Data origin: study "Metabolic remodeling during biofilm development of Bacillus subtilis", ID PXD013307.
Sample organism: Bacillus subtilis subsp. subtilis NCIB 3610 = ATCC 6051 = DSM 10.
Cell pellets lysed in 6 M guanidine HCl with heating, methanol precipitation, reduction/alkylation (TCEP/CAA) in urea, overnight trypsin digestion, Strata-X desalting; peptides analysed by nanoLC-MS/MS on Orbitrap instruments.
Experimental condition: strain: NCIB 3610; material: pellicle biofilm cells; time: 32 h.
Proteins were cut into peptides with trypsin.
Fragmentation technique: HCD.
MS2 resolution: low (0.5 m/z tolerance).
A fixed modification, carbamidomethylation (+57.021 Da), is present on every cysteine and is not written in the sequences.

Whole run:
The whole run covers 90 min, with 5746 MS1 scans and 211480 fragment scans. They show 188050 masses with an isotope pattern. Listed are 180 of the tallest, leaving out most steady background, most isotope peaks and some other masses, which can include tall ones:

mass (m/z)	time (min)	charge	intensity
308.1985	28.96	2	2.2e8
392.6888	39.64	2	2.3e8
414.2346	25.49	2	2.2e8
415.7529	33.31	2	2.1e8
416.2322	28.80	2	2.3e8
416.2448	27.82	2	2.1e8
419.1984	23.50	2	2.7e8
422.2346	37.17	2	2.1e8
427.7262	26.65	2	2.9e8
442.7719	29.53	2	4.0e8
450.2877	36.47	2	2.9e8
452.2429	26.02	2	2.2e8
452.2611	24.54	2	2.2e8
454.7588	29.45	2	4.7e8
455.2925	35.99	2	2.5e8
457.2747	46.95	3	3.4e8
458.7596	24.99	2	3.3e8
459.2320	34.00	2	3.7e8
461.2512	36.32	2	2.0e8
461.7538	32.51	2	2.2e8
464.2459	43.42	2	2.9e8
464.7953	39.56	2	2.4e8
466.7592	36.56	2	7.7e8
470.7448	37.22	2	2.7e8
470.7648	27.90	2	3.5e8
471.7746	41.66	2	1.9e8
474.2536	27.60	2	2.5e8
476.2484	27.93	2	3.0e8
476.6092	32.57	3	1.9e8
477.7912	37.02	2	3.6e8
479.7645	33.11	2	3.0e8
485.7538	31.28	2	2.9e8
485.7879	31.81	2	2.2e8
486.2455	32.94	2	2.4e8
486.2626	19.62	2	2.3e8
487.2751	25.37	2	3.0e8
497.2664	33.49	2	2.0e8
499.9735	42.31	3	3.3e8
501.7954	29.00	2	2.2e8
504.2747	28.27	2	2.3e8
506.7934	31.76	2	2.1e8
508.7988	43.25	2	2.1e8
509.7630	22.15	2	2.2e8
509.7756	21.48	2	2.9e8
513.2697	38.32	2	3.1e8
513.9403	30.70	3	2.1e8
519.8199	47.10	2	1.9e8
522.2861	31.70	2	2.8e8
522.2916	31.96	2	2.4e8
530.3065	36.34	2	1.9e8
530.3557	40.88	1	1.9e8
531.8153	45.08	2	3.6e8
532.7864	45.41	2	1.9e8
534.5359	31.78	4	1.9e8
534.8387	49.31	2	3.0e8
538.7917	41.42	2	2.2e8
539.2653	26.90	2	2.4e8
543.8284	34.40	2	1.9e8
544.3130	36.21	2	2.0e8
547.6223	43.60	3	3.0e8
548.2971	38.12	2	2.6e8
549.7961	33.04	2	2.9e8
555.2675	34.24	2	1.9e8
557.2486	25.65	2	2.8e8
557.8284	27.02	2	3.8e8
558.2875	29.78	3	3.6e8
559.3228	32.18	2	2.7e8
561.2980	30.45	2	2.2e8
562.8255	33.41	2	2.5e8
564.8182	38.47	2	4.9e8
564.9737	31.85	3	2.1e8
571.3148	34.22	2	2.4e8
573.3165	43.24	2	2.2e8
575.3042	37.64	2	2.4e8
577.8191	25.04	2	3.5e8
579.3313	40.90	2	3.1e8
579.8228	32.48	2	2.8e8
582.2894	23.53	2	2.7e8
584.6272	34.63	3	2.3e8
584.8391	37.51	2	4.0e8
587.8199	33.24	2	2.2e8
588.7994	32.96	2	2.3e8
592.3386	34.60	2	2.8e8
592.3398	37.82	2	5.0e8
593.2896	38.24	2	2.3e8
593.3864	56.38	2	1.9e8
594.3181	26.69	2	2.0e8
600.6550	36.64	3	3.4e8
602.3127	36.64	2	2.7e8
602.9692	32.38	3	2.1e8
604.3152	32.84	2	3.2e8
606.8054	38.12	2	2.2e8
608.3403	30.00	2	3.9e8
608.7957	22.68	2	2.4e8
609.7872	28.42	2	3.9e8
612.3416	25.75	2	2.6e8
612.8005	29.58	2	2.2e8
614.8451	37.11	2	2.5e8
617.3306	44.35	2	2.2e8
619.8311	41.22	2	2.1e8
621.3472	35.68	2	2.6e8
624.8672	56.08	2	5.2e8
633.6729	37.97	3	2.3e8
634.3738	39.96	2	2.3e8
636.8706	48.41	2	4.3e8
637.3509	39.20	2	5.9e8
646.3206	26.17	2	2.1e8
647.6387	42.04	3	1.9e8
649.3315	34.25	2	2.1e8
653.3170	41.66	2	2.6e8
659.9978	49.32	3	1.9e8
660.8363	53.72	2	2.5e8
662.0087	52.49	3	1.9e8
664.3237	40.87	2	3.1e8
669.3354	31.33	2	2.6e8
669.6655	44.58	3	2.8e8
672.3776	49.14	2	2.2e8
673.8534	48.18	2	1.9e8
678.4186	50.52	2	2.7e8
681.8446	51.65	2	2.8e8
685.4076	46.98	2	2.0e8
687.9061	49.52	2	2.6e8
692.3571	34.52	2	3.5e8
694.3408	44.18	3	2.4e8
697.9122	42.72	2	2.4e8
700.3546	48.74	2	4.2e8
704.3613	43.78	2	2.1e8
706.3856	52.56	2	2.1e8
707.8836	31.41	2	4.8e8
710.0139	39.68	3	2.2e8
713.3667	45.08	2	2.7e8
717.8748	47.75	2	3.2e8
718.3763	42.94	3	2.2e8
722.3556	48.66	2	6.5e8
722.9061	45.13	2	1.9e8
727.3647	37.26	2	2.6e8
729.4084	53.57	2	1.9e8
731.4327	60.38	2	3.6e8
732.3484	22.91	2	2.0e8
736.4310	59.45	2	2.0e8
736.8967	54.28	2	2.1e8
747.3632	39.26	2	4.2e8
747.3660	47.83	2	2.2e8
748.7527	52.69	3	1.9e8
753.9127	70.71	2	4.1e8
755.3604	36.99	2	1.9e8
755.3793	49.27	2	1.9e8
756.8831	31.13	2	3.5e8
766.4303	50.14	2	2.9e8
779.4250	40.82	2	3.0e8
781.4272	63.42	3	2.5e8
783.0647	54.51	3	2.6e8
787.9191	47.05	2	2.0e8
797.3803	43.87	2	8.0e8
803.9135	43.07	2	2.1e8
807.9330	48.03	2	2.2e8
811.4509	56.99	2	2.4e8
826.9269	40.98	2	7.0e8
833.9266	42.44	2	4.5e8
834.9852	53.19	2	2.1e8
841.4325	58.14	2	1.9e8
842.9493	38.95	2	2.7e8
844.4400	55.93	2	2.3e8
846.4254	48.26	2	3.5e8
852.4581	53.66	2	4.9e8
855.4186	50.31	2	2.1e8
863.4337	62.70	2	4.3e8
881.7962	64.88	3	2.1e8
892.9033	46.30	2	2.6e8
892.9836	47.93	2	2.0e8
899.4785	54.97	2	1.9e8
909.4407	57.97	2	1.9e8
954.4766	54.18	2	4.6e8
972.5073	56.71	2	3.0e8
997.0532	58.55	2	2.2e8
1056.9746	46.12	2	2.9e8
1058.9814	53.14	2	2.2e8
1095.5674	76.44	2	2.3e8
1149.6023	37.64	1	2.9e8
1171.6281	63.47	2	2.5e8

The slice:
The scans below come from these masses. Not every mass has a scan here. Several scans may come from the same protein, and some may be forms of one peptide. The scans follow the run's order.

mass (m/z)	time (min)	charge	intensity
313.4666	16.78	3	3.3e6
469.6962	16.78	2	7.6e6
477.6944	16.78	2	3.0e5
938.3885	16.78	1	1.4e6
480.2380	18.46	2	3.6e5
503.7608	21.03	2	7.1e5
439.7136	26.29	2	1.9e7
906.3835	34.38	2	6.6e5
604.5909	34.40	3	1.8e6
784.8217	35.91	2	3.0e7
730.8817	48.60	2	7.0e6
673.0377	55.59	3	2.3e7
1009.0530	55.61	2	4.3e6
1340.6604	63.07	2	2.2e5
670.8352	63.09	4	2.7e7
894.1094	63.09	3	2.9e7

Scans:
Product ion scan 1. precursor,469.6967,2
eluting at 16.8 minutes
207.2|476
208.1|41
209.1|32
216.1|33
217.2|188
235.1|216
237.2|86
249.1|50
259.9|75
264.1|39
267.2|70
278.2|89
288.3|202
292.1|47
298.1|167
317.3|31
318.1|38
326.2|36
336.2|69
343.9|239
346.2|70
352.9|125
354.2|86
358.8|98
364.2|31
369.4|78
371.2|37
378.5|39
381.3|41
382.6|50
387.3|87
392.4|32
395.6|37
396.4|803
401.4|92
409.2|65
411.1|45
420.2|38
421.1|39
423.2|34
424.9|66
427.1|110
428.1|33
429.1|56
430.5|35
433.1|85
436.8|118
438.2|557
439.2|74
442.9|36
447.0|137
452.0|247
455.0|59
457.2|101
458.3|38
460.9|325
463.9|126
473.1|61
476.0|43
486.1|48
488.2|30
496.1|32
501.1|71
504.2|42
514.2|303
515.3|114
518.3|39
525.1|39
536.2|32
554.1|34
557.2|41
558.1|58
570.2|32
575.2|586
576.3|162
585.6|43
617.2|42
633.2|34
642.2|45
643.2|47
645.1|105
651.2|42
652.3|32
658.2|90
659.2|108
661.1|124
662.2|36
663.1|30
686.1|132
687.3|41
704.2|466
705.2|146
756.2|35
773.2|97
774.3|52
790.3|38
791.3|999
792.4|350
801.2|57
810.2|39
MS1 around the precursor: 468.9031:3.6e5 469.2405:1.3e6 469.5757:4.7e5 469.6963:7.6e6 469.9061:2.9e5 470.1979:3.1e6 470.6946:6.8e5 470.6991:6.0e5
Fragment ions: 791.3 y6; 396.4 y6^2; 575.2 y4; 438.2 y3; 207.2 a2; 704.2 y5; 792.4 y6 iso1; 460.9 precursor-18^2; 235.1 b2; 288.3 y4^2; 217.2 b2-18; 576.3 y4 iso1; 705.2 y5 iso1; 686.1 y5-18; 352.9 y5^2; 661.1 b5; 278.2 y2; 439.2 y3 iso1; 501.1 b4; 346.2 b3-18; 336.2 a3; 643.2 b5-18; 662.2 b5 iso1; 364.2 b3
Best match: FSEHCMK
Assignment confidence: 99%
From: Antilisterial bacteriocin subtilosin biosynthesis protein AlbA (albA, P71011)

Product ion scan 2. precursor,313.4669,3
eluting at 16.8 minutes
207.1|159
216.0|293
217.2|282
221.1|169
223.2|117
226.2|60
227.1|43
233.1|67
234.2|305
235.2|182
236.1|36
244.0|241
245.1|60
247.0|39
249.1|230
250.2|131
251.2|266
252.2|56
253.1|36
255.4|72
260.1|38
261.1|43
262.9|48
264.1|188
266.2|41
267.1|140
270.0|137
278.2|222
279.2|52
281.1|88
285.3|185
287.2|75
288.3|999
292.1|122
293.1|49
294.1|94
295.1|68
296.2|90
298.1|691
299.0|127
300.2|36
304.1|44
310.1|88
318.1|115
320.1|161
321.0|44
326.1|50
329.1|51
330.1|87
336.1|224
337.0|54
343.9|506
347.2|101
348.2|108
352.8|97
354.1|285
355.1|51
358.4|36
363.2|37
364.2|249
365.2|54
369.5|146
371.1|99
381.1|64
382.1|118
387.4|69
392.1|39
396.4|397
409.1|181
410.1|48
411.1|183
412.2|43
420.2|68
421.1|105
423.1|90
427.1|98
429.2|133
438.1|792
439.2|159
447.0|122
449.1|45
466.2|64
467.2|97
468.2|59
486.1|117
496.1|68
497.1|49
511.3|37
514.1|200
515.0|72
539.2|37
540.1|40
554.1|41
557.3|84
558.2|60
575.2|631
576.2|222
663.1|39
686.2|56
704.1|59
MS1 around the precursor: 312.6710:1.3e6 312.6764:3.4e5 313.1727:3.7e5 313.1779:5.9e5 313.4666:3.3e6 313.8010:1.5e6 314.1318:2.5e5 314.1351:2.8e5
The same neutral mass as scan 1, at another charge and at about the same time. Shared peaks include that scan's b3, y2, y3, y4, y4^2, y5^2 and y6^2.
Fragment ions: 288.3 y4^2; 438.1 y3; 575.2 y4; 396.4 y6^2; 251.2 b4^2; 364.2 b3; 576.2 y4 iso1; 278.2 y2; 439.2 y3 iso1; 207.1 a2; 352.8 y5^2; 365.2 b3 iso1
Best match: FSEHCMK
Assignment confidence: 99%
From: Antilisterial bacteriocin subtilosin biosynthesis protein AlbA (albA, P71011)

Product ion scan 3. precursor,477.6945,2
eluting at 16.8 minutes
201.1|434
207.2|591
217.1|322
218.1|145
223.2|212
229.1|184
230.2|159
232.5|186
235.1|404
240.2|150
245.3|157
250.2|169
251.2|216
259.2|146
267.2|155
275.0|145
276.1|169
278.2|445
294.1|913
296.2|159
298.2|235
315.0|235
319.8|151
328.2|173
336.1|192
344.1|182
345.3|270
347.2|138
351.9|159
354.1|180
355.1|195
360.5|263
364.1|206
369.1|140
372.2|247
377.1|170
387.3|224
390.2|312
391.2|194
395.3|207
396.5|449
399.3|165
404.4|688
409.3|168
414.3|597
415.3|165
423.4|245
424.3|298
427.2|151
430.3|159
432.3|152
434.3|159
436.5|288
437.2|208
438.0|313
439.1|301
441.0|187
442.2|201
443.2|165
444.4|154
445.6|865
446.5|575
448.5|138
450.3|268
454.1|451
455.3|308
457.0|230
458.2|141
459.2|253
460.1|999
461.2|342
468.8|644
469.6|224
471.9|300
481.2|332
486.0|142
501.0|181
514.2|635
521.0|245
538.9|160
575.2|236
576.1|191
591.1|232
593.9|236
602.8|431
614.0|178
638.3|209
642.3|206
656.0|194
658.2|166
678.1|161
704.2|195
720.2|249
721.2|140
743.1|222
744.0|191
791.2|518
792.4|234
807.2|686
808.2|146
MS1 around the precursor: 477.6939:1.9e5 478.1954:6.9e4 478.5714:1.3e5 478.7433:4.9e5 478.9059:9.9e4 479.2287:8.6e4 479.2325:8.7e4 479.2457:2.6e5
Relative to scan 2, the neutral mass is about 16.00 Da heavier. Recurring here: that scan's b3. Shifted by that mass, divided by the ion's charge: that scan's y2 to 294.1, y3 to 454.1, y4 to 591.1, y6^2 to 404.4.
Fragment ions: 294.1 y2; 404.4 y6^2; 807.2 y6; 468.8 precursor-18^2; 207.2 a2; 454.1 y3; 235.1 b2; 217.1 b2-18; 720.2 y5; 591.1 y4; 364.1 b3; 336.1 a3; 501.0 b4; 276.1 y2-18; 721.2 y5 iso1
Best match: FSEHCM[Oxidation]K
Assignment confidence: 99%
From: Antilisterial bacteriocin subtilosin biosynthesis protein AlbA (albA, P71011)

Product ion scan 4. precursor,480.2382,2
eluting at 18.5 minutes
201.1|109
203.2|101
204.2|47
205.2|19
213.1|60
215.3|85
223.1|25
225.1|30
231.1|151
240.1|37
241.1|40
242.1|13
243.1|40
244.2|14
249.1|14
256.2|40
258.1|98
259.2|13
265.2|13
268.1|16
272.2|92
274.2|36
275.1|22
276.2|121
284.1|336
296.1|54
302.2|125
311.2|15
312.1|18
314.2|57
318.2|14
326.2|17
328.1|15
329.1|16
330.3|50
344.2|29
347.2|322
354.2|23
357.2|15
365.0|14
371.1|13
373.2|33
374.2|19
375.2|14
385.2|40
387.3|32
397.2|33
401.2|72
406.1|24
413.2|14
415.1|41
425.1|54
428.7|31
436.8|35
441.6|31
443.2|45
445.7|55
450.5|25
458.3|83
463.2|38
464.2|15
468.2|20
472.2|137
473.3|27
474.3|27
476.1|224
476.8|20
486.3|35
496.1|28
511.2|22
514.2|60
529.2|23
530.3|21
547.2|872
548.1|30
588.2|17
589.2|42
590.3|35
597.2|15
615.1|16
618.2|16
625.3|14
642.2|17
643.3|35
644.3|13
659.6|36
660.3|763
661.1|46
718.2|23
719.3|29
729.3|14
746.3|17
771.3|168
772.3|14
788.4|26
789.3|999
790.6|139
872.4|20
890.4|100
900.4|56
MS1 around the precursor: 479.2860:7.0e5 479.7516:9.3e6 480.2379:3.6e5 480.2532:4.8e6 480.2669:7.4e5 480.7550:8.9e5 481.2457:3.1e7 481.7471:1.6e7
Fragment ions: -
Best match: no reliable match

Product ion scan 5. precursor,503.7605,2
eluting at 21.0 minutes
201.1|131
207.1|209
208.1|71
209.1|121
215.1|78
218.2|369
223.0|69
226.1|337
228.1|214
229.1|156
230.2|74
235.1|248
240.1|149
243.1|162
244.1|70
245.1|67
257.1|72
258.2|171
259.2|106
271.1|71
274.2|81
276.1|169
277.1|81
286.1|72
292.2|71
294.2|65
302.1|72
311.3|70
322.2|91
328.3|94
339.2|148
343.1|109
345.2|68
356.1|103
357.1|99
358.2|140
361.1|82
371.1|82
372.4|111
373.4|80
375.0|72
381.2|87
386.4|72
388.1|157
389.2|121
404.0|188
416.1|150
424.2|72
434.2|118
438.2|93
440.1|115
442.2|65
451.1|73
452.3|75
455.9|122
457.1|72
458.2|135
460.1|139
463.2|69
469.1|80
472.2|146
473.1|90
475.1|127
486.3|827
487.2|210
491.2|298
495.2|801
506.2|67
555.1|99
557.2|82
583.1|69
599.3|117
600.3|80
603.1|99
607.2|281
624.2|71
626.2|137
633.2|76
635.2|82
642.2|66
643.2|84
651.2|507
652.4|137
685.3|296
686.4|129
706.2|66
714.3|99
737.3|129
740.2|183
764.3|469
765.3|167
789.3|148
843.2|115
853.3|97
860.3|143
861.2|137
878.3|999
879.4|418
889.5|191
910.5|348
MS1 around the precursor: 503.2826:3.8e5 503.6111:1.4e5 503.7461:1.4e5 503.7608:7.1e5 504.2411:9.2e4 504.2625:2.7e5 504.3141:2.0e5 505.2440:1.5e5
Fragment ions: 878.3 y7; 651.2 y5; 764.3 y6; 879.4 y7 iso1; 218.2 y2; 226.1 b2-17; 491.2 y4; 404.0 y3; 765.3 y6 iso1; 243.1 b2; 789.3 b6; 339.2 b3-17; 860.3 b7; 652.4 y5 iso1; 356.1 b3; 215.1 a2; 633.2 y5-18
Best match: KNICSWAK
Assignment confidence: 99%
From: Antilisterial bacteriocin subtilosin biosynthesis protein AlbA (albA, P71011)

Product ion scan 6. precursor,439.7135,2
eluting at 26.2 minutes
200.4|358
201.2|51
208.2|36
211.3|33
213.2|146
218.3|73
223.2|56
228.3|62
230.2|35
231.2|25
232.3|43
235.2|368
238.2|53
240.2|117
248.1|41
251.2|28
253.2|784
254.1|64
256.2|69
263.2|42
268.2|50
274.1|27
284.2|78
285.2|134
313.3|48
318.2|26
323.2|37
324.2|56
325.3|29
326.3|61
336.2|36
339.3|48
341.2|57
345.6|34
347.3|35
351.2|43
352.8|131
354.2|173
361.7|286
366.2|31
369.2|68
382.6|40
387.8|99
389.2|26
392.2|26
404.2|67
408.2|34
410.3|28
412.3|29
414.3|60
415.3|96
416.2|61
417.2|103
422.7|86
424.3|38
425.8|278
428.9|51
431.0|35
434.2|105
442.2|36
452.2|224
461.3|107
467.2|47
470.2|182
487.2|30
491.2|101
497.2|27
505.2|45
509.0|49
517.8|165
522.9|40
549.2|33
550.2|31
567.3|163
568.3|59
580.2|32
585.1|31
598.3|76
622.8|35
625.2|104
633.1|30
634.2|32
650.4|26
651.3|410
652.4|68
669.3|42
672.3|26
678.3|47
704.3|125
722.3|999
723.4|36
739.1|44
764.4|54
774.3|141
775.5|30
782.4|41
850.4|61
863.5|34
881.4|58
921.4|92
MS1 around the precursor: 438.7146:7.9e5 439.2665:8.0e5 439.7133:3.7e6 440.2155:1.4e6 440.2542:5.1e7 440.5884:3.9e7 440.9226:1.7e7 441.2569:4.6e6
Compared with scan 5, the neutral mass is about 128.09 Da lighter. Shared peaks include that scan's y2, y3, y4, y5 and y6.
Fragment ions: 651.3 y5; 200.4 a2 or y2-18; 491.2 y4; 218.3 y2; 652.4 y5 iso1; 404.2 y3; 764.4 y6
Best match: NICSWAK
Assignment confidence: 60%
From: Antilisterial bacteriocin subtilosin biosynthesis protein AlbA (albA, P71011), if the peptide is right

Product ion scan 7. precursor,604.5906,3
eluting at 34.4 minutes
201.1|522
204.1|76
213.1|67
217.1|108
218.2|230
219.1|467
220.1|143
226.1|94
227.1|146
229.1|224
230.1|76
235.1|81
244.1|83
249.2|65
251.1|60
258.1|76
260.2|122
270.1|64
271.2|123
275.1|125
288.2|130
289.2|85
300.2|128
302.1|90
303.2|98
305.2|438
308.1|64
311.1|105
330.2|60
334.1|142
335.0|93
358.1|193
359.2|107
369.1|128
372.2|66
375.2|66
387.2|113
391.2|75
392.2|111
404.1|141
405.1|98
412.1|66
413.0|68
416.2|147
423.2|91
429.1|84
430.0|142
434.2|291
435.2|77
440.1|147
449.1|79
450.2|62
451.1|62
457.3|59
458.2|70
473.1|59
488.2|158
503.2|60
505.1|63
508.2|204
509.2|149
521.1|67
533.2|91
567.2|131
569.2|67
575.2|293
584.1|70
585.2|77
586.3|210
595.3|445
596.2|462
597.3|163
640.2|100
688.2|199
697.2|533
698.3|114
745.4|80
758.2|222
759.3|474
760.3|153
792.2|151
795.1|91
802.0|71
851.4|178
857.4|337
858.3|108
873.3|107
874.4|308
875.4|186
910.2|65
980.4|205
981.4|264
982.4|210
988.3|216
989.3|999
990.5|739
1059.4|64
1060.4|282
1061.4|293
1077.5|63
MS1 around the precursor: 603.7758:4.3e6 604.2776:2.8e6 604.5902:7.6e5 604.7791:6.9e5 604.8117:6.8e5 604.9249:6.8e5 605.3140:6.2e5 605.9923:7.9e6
Fragment ions: 697.2 y6; 857.4 y7; 792.2 b7; 227.1 b2-17; 404.1 b3; 260.2 y2; 698.3 y6 iso1; 387.2 b3-17; 858.3 y7 iso1; 640.2 y5; 226.1 b2-18; 423.2 y3; 429.1 y7^2; 244.1 b2; 1077.5 y9; 251.1 b4^2
Best match: DKCPFSGYCGGCYLK
Assignment confidence: 90%
From: Antilisterial bacteriocin subtilosin biosynthesis protein AlbA (albA, P71011)

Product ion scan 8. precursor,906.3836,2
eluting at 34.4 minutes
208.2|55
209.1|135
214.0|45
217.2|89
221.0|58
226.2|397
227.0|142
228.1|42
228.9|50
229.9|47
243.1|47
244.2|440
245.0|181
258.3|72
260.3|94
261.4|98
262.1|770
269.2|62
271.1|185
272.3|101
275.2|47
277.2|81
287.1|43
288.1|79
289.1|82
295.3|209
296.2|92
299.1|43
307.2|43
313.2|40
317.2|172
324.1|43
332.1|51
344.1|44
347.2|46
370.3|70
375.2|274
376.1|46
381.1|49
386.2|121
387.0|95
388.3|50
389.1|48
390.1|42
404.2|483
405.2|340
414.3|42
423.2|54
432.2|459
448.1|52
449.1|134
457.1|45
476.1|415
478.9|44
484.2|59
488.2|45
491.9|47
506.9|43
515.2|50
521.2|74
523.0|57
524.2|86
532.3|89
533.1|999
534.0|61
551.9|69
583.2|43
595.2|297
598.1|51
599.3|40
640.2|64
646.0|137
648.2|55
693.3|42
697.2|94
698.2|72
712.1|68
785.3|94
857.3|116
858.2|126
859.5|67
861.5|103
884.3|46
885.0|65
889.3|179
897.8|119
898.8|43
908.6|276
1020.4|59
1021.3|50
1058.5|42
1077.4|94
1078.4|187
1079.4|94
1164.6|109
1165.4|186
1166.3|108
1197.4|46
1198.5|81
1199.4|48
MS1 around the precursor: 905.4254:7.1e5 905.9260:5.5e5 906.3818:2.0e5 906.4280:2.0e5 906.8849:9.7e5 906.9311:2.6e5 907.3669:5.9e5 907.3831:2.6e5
The same neutral mass as scan 7, in a different charge state and at about the same time. Shared peaks include scan 7's b2, b3, y2, y3, y5, y6, y7 and y9.
Fragment ions: 404.2 b3; 244.2 b2; 226.2 b2-18; 386.2 b3-18; 857.3 y7; 1164.6 y10; 1077.4 y9; 260.3 y2; 697.2 y6; 640.2 y5; 1020.4 y8; 484.2 b4-17; 648.2 b5; 423.2 y3; 243.1 y2-17
Best match: DKCPFSGYCGGCYLK
Assignment confidence: 99%
From: Antilisterial bacteriocin subtilosin biosynthesis protein AlbA (albA, P71011)

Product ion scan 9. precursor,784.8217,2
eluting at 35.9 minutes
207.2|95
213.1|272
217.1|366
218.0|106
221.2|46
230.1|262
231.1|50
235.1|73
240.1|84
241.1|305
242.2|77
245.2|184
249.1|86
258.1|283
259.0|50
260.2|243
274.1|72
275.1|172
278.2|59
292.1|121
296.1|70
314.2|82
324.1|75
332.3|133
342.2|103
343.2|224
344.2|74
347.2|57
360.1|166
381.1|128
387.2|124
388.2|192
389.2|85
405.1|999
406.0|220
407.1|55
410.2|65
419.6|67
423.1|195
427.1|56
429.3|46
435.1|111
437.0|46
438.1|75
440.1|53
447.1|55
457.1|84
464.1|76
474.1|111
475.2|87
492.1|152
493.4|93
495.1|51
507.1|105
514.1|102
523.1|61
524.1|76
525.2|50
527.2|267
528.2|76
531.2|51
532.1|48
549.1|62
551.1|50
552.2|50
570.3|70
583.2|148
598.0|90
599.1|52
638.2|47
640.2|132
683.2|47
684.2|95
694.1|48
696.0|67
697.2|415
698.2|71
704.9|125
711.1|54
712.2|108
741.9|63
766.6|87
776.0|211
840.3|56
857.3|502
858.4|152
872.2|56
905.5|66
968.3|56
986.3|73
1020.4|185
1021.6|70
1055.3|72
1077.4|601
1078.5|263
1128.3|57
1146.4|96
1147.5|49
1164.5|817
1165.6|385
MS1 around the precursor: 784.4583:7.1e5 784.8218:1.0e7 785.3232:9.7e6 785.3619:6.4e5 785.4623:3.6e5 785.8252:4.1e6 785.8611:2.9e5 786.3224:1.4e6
Relative to scan 7, the neutral mass is about 243.12 Da lighter. Shared peaks include scan 7's y2, y3, y5, y6, y7 and y9. Moved by the same mass: scan 7's b7 to 549.1 (b5 here).
Fragment ions: 405.1 b3; 1164.5 y10; 1077.4 y9; 857.3 y7; 697.2 y6; 1165.6 y10 iso1; 258.1 b2; 1078.5 y9 iso1; 230.1 a2; 260.2 y2; 406.0 b3 iso1; 776.0 precursor-18^2; 423.1 y3; 1020.4 y8; 858.4 y7 iso1; 492.1 b4; 583.2 y4; 640.2 y5; 704.9 y12^2; 387.2 b3-18; 474.1 b4-18; 712.2 b6; 1146.4 b10; 240.1 b2-18; 464.1 a4; 986.3 b9; 698.2 y6 iso1; 549.1 b5; 1128.3 b10-18; 872.2 b7; 968.3 b9-18; 840.3 y7-17; 531.2 b5-18; 694.1 b6-18
Best match: CPFSGYCGGCYLK
Assignment confidence: 99%
From: Antilisterial bacteriocin subtilosin biosynthesis protein AlbA (albA, P71011)

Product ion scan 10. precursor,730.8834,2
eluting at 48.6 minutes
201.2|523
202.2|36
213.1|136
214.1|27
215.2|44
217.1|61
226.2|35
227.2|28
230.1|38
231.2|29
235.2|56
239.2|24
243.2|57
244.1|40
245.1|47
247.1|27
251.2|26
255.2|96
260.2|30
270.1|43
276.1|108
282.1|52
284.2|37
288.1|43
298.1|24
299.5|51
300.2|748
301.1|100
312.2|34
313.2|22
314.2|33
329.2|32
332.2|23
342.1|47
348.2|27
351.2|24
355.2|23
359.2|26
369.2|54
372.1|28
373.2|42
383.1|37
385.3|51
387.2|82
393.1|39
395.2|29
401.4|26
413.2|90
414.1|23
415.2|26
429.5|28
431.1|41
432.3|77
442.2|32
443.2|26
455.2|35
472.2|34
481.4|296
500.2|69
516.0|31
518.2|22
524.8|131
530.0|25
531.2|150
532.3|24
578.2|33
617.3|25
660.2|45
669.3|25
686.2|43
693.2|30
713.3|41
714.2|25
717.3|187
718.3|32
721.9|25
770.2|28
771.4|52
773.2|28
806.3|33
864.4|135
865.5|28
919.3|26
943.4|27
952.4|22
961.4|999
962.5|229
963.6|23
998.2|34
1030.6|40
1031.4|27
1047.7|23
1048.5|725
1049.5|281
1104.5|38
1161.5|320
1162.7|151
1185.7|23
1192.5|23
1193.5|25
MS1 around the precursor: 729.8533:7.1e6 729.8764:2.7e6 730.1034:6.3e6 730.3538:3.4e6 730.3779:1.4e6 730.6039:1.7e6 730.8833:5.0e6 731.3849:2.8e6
Fragment ions: 961.4 y8; 300.2 b3; 1048.5 y9; 201.2 b2; 1161.5 y10; 481.4 y8^2; 1049.5 y9 iso1; 962.5 y8 iso1; 717.3 y6; 1162.7 y10 iso1; 531.2 y4; 864.4 y7; 524.8 y9^2; 276.1 y2; 413.2 b4; 432.3 y3; 500.2 b5; 282.1 b3-18; 385.3 a4; 1030.6 y9-18; 718.3 y6 iso1; 395.2 b4-18; 865.5 y7 iso1; 943.4 y8-18; 415.2 y3-17; 532.3 y4 iso1; 1185.7 b11
Best match: SIVISPFGEVRPC
Assignment confidence: 99%
From: Antilisterial bacteriocin subtilosin biosynthesis protein AlbA (albA, P71011)

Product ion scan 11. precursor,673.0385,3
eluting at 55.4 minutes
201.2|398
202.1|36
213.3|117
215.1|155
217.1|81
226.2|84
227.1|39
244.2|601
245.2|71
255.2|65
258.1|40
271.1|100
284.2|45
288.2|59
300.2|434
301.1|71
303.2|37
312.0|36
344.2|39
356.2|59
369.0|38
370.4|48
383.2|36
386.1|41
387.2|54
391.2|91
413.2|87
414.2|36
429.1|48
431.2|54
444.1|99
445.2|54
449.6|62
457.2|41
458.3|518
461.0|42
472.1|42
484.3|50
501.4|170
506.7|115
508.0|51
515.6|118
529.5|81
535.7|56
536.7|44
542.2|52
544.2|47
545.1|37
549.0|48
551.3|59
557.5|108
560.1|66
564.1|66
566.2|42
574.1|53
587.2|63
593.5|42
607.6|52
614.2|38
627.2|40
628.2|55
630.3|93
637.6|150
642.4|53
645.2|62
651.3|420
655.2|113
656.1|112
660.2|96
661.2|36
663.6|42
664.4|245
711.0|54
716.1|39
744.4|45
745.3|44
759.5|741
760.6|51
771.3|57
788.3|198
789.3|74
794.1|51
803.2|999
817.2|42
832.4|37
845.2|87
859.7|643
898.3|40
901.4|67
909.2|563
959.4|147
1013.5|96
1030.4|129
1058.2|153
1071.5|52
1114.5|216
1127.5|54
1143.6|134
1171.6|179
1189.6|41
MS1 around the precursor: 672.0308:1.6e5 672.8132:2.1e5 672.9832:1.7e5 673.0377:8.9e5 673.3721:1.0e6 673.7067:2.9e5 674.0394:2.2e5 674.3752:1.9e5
Compared with scan 10, this peptide measures about 556.34 Da heavier. The peaks in common include scan 10's b2, b3 and b4. Shifted by that mass, divided by the ion's charge: that scan's y2 to 832.4 (y7 here), y8^2 to 759.5 (y13^2 here), y9^2 to 803.2 (y14^2 here).
Fragment ions: 803.2 y14^2; 759.5 y13^2; 859.7 y15^2; 244.2 y2; 909.2 y16^2; 300.2 b3; 201.2 b2; 637.6 y11^2; 515.6 b10^2; 557.5 y5-18; 391.2 y3; 413.2 b4; 226.2 y2-18; 711.0 y12^2; 744.4 b7; 593.5 b11^2; 832.4 y7
Best match: SIVISPFGEVRPCALFPK
Assignment confidence: 99%
From: Antilisterial bacteriocin subtilosin biosynthesis protein AlbA (albA, P71011)

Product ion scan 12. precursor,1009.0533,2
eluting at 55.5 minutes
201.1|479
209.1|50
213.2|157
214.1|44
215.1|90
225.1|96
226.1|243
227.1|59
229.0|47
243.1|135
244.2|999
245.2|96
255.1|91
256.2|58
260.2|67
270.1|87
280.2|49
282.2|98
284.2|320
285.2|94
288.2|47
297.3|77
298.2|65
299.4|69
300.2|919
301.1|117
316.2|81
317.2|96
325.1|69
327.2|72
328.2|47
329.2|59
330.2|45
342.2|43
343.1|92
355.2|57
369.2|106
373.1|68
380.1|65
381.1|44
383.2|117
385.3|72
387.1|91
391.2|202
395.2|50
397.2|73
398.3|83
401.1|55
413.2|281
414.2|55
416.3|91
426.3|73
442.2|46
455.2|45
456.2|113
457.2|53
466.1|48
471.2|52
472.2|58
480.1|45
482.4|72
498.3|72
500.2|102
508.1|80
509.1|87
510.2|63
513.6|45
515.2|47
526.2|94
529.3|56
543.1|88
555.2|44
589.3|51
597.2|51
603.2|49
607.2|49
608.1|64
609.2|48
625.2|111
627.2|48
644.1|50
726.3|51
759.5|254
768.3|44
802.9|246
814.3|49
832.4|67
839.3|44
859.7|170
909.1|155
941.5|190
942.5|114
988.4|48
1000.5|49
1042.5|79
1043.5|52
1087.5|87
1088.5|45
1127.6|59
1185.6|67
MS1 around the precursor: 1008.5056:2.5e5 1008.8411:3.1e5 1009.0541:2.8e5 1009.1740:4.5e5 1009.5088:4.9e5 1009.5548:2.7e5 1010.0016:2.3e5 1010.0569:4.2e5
Same neutral mass as scan 11, in a different charge state and at about the same time. Shared peaks include that scan's b4, y2, y3, y7, y13^2, y14^2, y15^2 and y16^2.
Fragment ions: 244.2 y2; 300.2 b3; 201.1 b2; 413.2 b4; 759.5 y13^2; 802.9 y14^2; 226.1 y2-18; 391.2 y3; 859.7 y15^2; 909.1 y16^2; 500.2 b5; 282.2 b3-18; 1087.5 y9; 482.4 b5-18; 385.3 a4; 832.4 y7; 1185.6 b11; 414.2 b4 iso1; 726.3 b7-18; 395.2 b4-18; 1088.5 y9 iso1
Best match: SIVISPFGEVRPCALFPK
Assignment confidence: 99%
From: Antilisterial bacteriocin subtilosin biosynthesis protein AlbA (albA, P71011)

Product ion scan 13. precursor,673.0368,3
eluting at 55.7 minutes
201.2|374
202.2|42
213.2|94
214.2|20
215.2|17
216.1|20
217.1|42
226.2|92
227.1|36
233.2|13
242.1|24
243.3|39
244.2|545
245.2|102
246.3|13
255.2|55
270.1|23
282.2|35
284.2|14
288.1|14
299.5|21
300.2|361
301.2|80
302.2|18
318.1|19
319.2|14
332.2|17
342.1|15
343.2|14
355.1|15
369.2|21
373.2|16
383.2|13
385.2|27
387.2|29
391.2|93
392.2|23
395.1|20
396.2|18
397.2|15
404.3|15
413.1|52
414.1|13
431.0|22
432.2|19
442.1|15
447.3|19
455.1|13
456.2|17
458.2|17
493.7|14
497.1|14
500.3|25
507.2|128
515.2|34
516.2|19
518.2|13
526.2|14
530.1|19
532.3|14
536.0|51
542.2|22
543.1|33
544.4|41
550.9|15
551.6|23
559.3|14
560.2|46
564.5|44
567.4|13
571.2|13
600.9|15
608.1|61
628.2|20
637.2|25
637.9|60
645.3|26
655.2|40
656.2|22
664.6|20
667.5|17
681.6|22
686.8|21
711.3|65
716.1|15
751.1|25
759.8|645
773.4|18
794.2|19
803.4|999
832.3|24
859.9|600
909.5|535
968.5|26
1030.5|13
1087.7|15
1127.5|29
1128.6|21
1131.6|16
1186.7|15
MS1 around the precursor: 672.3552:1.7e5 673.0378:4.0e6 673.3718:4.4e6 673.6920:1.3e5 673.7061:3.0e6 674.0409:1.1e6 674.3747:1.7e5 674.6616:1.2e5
Same neutral mass as scan 12, in a different charge state and at about the same time. Shared peaks include that scan's b2, b3, b5, y2, y3, y13^2, y14^2 and y15^2.
Fragment ions: 803.4 y14^2; 759.8 y13^2; 859.9 y15^2; 244.2 y2; 201.2 b2; 300.2 b3; 391.2 y3; 226.2 y2-18; 544.4 y9^2; 282.2 b3-18; 500.3 b5; 392.2 y3 iso1
Best match: SIVISPFGEVRPCALFPK
Assignment confidence: 99%
From: Antilisterial bacteriocin subtilosin biosynthesis protein AlbA (albA, P71011)

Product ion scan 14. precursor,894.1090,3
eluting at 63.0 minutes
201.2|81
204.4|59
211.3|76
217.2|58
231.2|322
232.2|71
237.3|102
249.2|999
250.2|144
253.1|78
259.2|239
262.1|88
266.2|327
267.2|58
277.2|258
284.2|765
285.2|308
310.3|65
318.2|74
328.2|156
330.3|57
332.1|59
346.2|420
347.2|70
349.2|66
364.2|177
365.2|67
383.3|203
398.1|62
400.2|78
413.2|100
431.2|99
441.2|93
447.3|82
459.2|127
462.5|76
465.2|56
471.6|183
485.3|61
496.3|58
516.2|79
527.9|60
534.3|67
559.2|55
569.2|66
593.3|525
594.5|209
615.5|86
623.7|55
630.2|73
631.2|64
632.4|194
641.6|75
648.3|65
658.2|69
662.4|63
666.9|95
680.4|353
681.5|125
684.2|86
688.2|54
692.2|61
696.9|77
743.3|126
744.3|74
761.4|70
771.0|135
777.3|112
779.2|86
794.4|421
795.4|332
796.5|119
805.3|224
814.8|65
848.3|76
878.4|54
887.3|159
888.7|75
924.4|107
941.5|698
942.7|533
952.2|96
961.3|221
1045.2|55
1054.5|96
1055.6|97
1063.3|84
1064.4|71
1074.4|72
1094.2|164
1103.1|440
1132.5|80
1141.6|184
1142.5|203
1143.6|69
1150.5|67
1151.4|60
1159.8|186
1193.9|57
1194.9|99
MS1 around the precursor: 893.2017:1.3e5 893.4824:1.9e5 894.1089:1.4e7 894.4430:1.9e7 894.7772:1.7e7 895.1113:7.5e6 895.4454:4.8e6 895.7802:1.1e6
Fragment ions: 284.2 y2; 941.5 y8; 593.3 y5; 794.4 y7; 346.2 b3-18; 680.4 y6; 266.2 y2-18; 277.2 b2; 805.3 b14-17^2 or b14-18^2; 594.5 y5 iso1; 1142.5 b10-18; 383.3 y3; 1141.6 y10; 364.2 b3; 887.3 y15^2; 459.2 b4-18; 743.3 b7-18; 681.5 y6 iso1; 1054.5 y9; 1132.5 a10; 516.2 b5-18; 534.3 b5; 648.3 b6; 662.4 y6-18; 496.3 y4
Best match: EFSLGNIFHDSYESIFNSPLVHK
Assignment confidence: 99%
From: Antilisterial bacteriocin subtilosin biosynthesis protein AlbA (albA, P71011)

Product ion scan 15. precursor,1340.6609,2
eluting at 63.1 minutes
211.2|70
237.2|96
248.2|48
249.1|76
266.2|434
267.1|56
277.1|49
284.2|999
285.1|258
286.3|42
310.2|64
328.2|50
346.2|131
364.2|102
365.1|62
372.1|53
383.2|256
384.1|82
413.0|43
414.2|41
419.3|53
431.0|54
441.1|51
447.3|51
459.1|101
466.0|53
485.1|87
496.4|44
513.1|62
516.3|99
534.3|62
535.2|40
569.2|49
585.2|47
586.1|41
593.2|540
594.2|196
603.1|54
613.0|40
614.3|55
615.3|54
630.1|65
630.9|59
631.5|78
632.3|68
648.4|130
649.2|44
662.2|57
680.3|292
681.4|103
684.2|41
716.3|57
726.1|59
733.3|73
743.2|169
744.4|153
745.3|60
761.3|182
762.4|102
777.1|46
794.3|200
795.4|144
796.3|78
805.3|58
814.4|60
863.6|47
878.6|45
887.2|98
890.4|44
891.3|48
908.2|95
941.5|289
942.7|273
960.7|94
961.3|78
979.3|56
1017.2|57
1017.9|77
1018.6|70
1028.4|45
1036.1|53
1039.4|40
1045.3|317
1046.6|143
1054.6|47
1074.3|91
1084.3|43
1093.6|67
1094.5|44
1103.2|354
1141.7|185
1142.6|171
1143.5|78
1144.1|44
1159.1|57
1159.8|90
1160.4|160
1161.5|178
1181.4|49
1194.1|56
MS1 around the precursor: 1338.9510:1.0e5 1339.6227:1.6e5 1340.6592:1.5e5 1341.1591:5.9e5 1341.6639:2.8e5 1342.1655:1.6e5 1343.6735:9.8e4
Same neutral mass as scan 14, at another charge and at about the same time. The peaks in common include that scan's y4, y5, y6, y7, y8, y9, y10 and y15^2.
Fragment ions: 284.2 y2; 593.2 y5; 266.2 y2-18; 1045.3 b9; 680.3 y6; 941.5 y8; 383.2 y3; 794.3 y7; 594.2 y5 iso1; 1141.7 y10; 761.3 b7; 743.2 b7-18; 1160.4 b10; 346.2 b3-18; 648.4 b6; 681.4 y6 iso1; 364.2 b3; 762.4 b7 iso1; 459.1 b4-18; 516.3 b5-18; 887.2 y15^2; 908.2 b8; 960.7 y16^2; 1074.3 y18^2; 384.1 y3 iso1; 249.1 a2; 733.3 a7; 630.1 b6-18; 534.3 b5; 277.1 b2; 891.3 b8-17; 1054.6 y9; 1028.4 b9-17; 649.2 b6 iso1; 496.4 y4; 890.4 b8-18
Best match: EFSLGNIFHDSYESIFNSPLVHK
Assignment confidence: 99%
From: Antilisterial bacteriocin subtilosin biosynthesis protein AlbA (albA, P71011)

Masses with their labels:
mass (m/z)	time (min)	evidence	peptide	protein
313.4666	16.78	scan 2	FSEHCMK	albA
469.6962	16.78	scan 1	FSEHCMK	albA
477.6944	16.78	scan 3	FSEHCM[Oxidation]K	albA
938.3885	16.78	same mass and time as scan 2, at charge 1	FSEHCMK	albA
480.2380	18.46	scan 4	unknown	-
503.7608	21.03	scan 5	KNICSWAK	albA
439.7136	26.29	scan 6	NICSWAK (uncertain)	albA, if the peptide is right
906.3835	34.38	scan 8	DKCPFSGYCGGCYLK	albA
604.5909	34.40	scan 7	DKCPFSGYCGGCYLK	albA
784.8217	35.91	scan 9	CPFSGYCGGCYLK	albA
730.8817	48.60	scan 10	SIVISPFGEVRPC	albA
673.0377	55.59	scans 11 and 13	SIVISPFGEVRPCALFPK	albA
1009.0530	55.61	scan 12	SIVISPFGEVRPCALFPK	albA
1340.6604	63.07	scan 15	EFSLGNIFHDSYESIFNSPLVHK	albA
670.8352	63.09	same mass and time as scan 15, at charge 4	EFSLGNIFHDSYESIFNSPLVHK	albA
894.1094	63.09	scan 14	EFSLGNIFHDSYESIFNSPLVHK	albA

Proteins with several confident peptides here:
- Scans 1, 2, 3, 5, 7, 8, 9, 10, 11, 12, 13, 14 and 15: 7 peptides of Antilisterial bacteriocin subtilosin biosynthesis protein AlbA (albA, P71011). These scans cover residues 350-390, 399-420 and 430-437 of its 448 residues. Scan 6 may belong here too.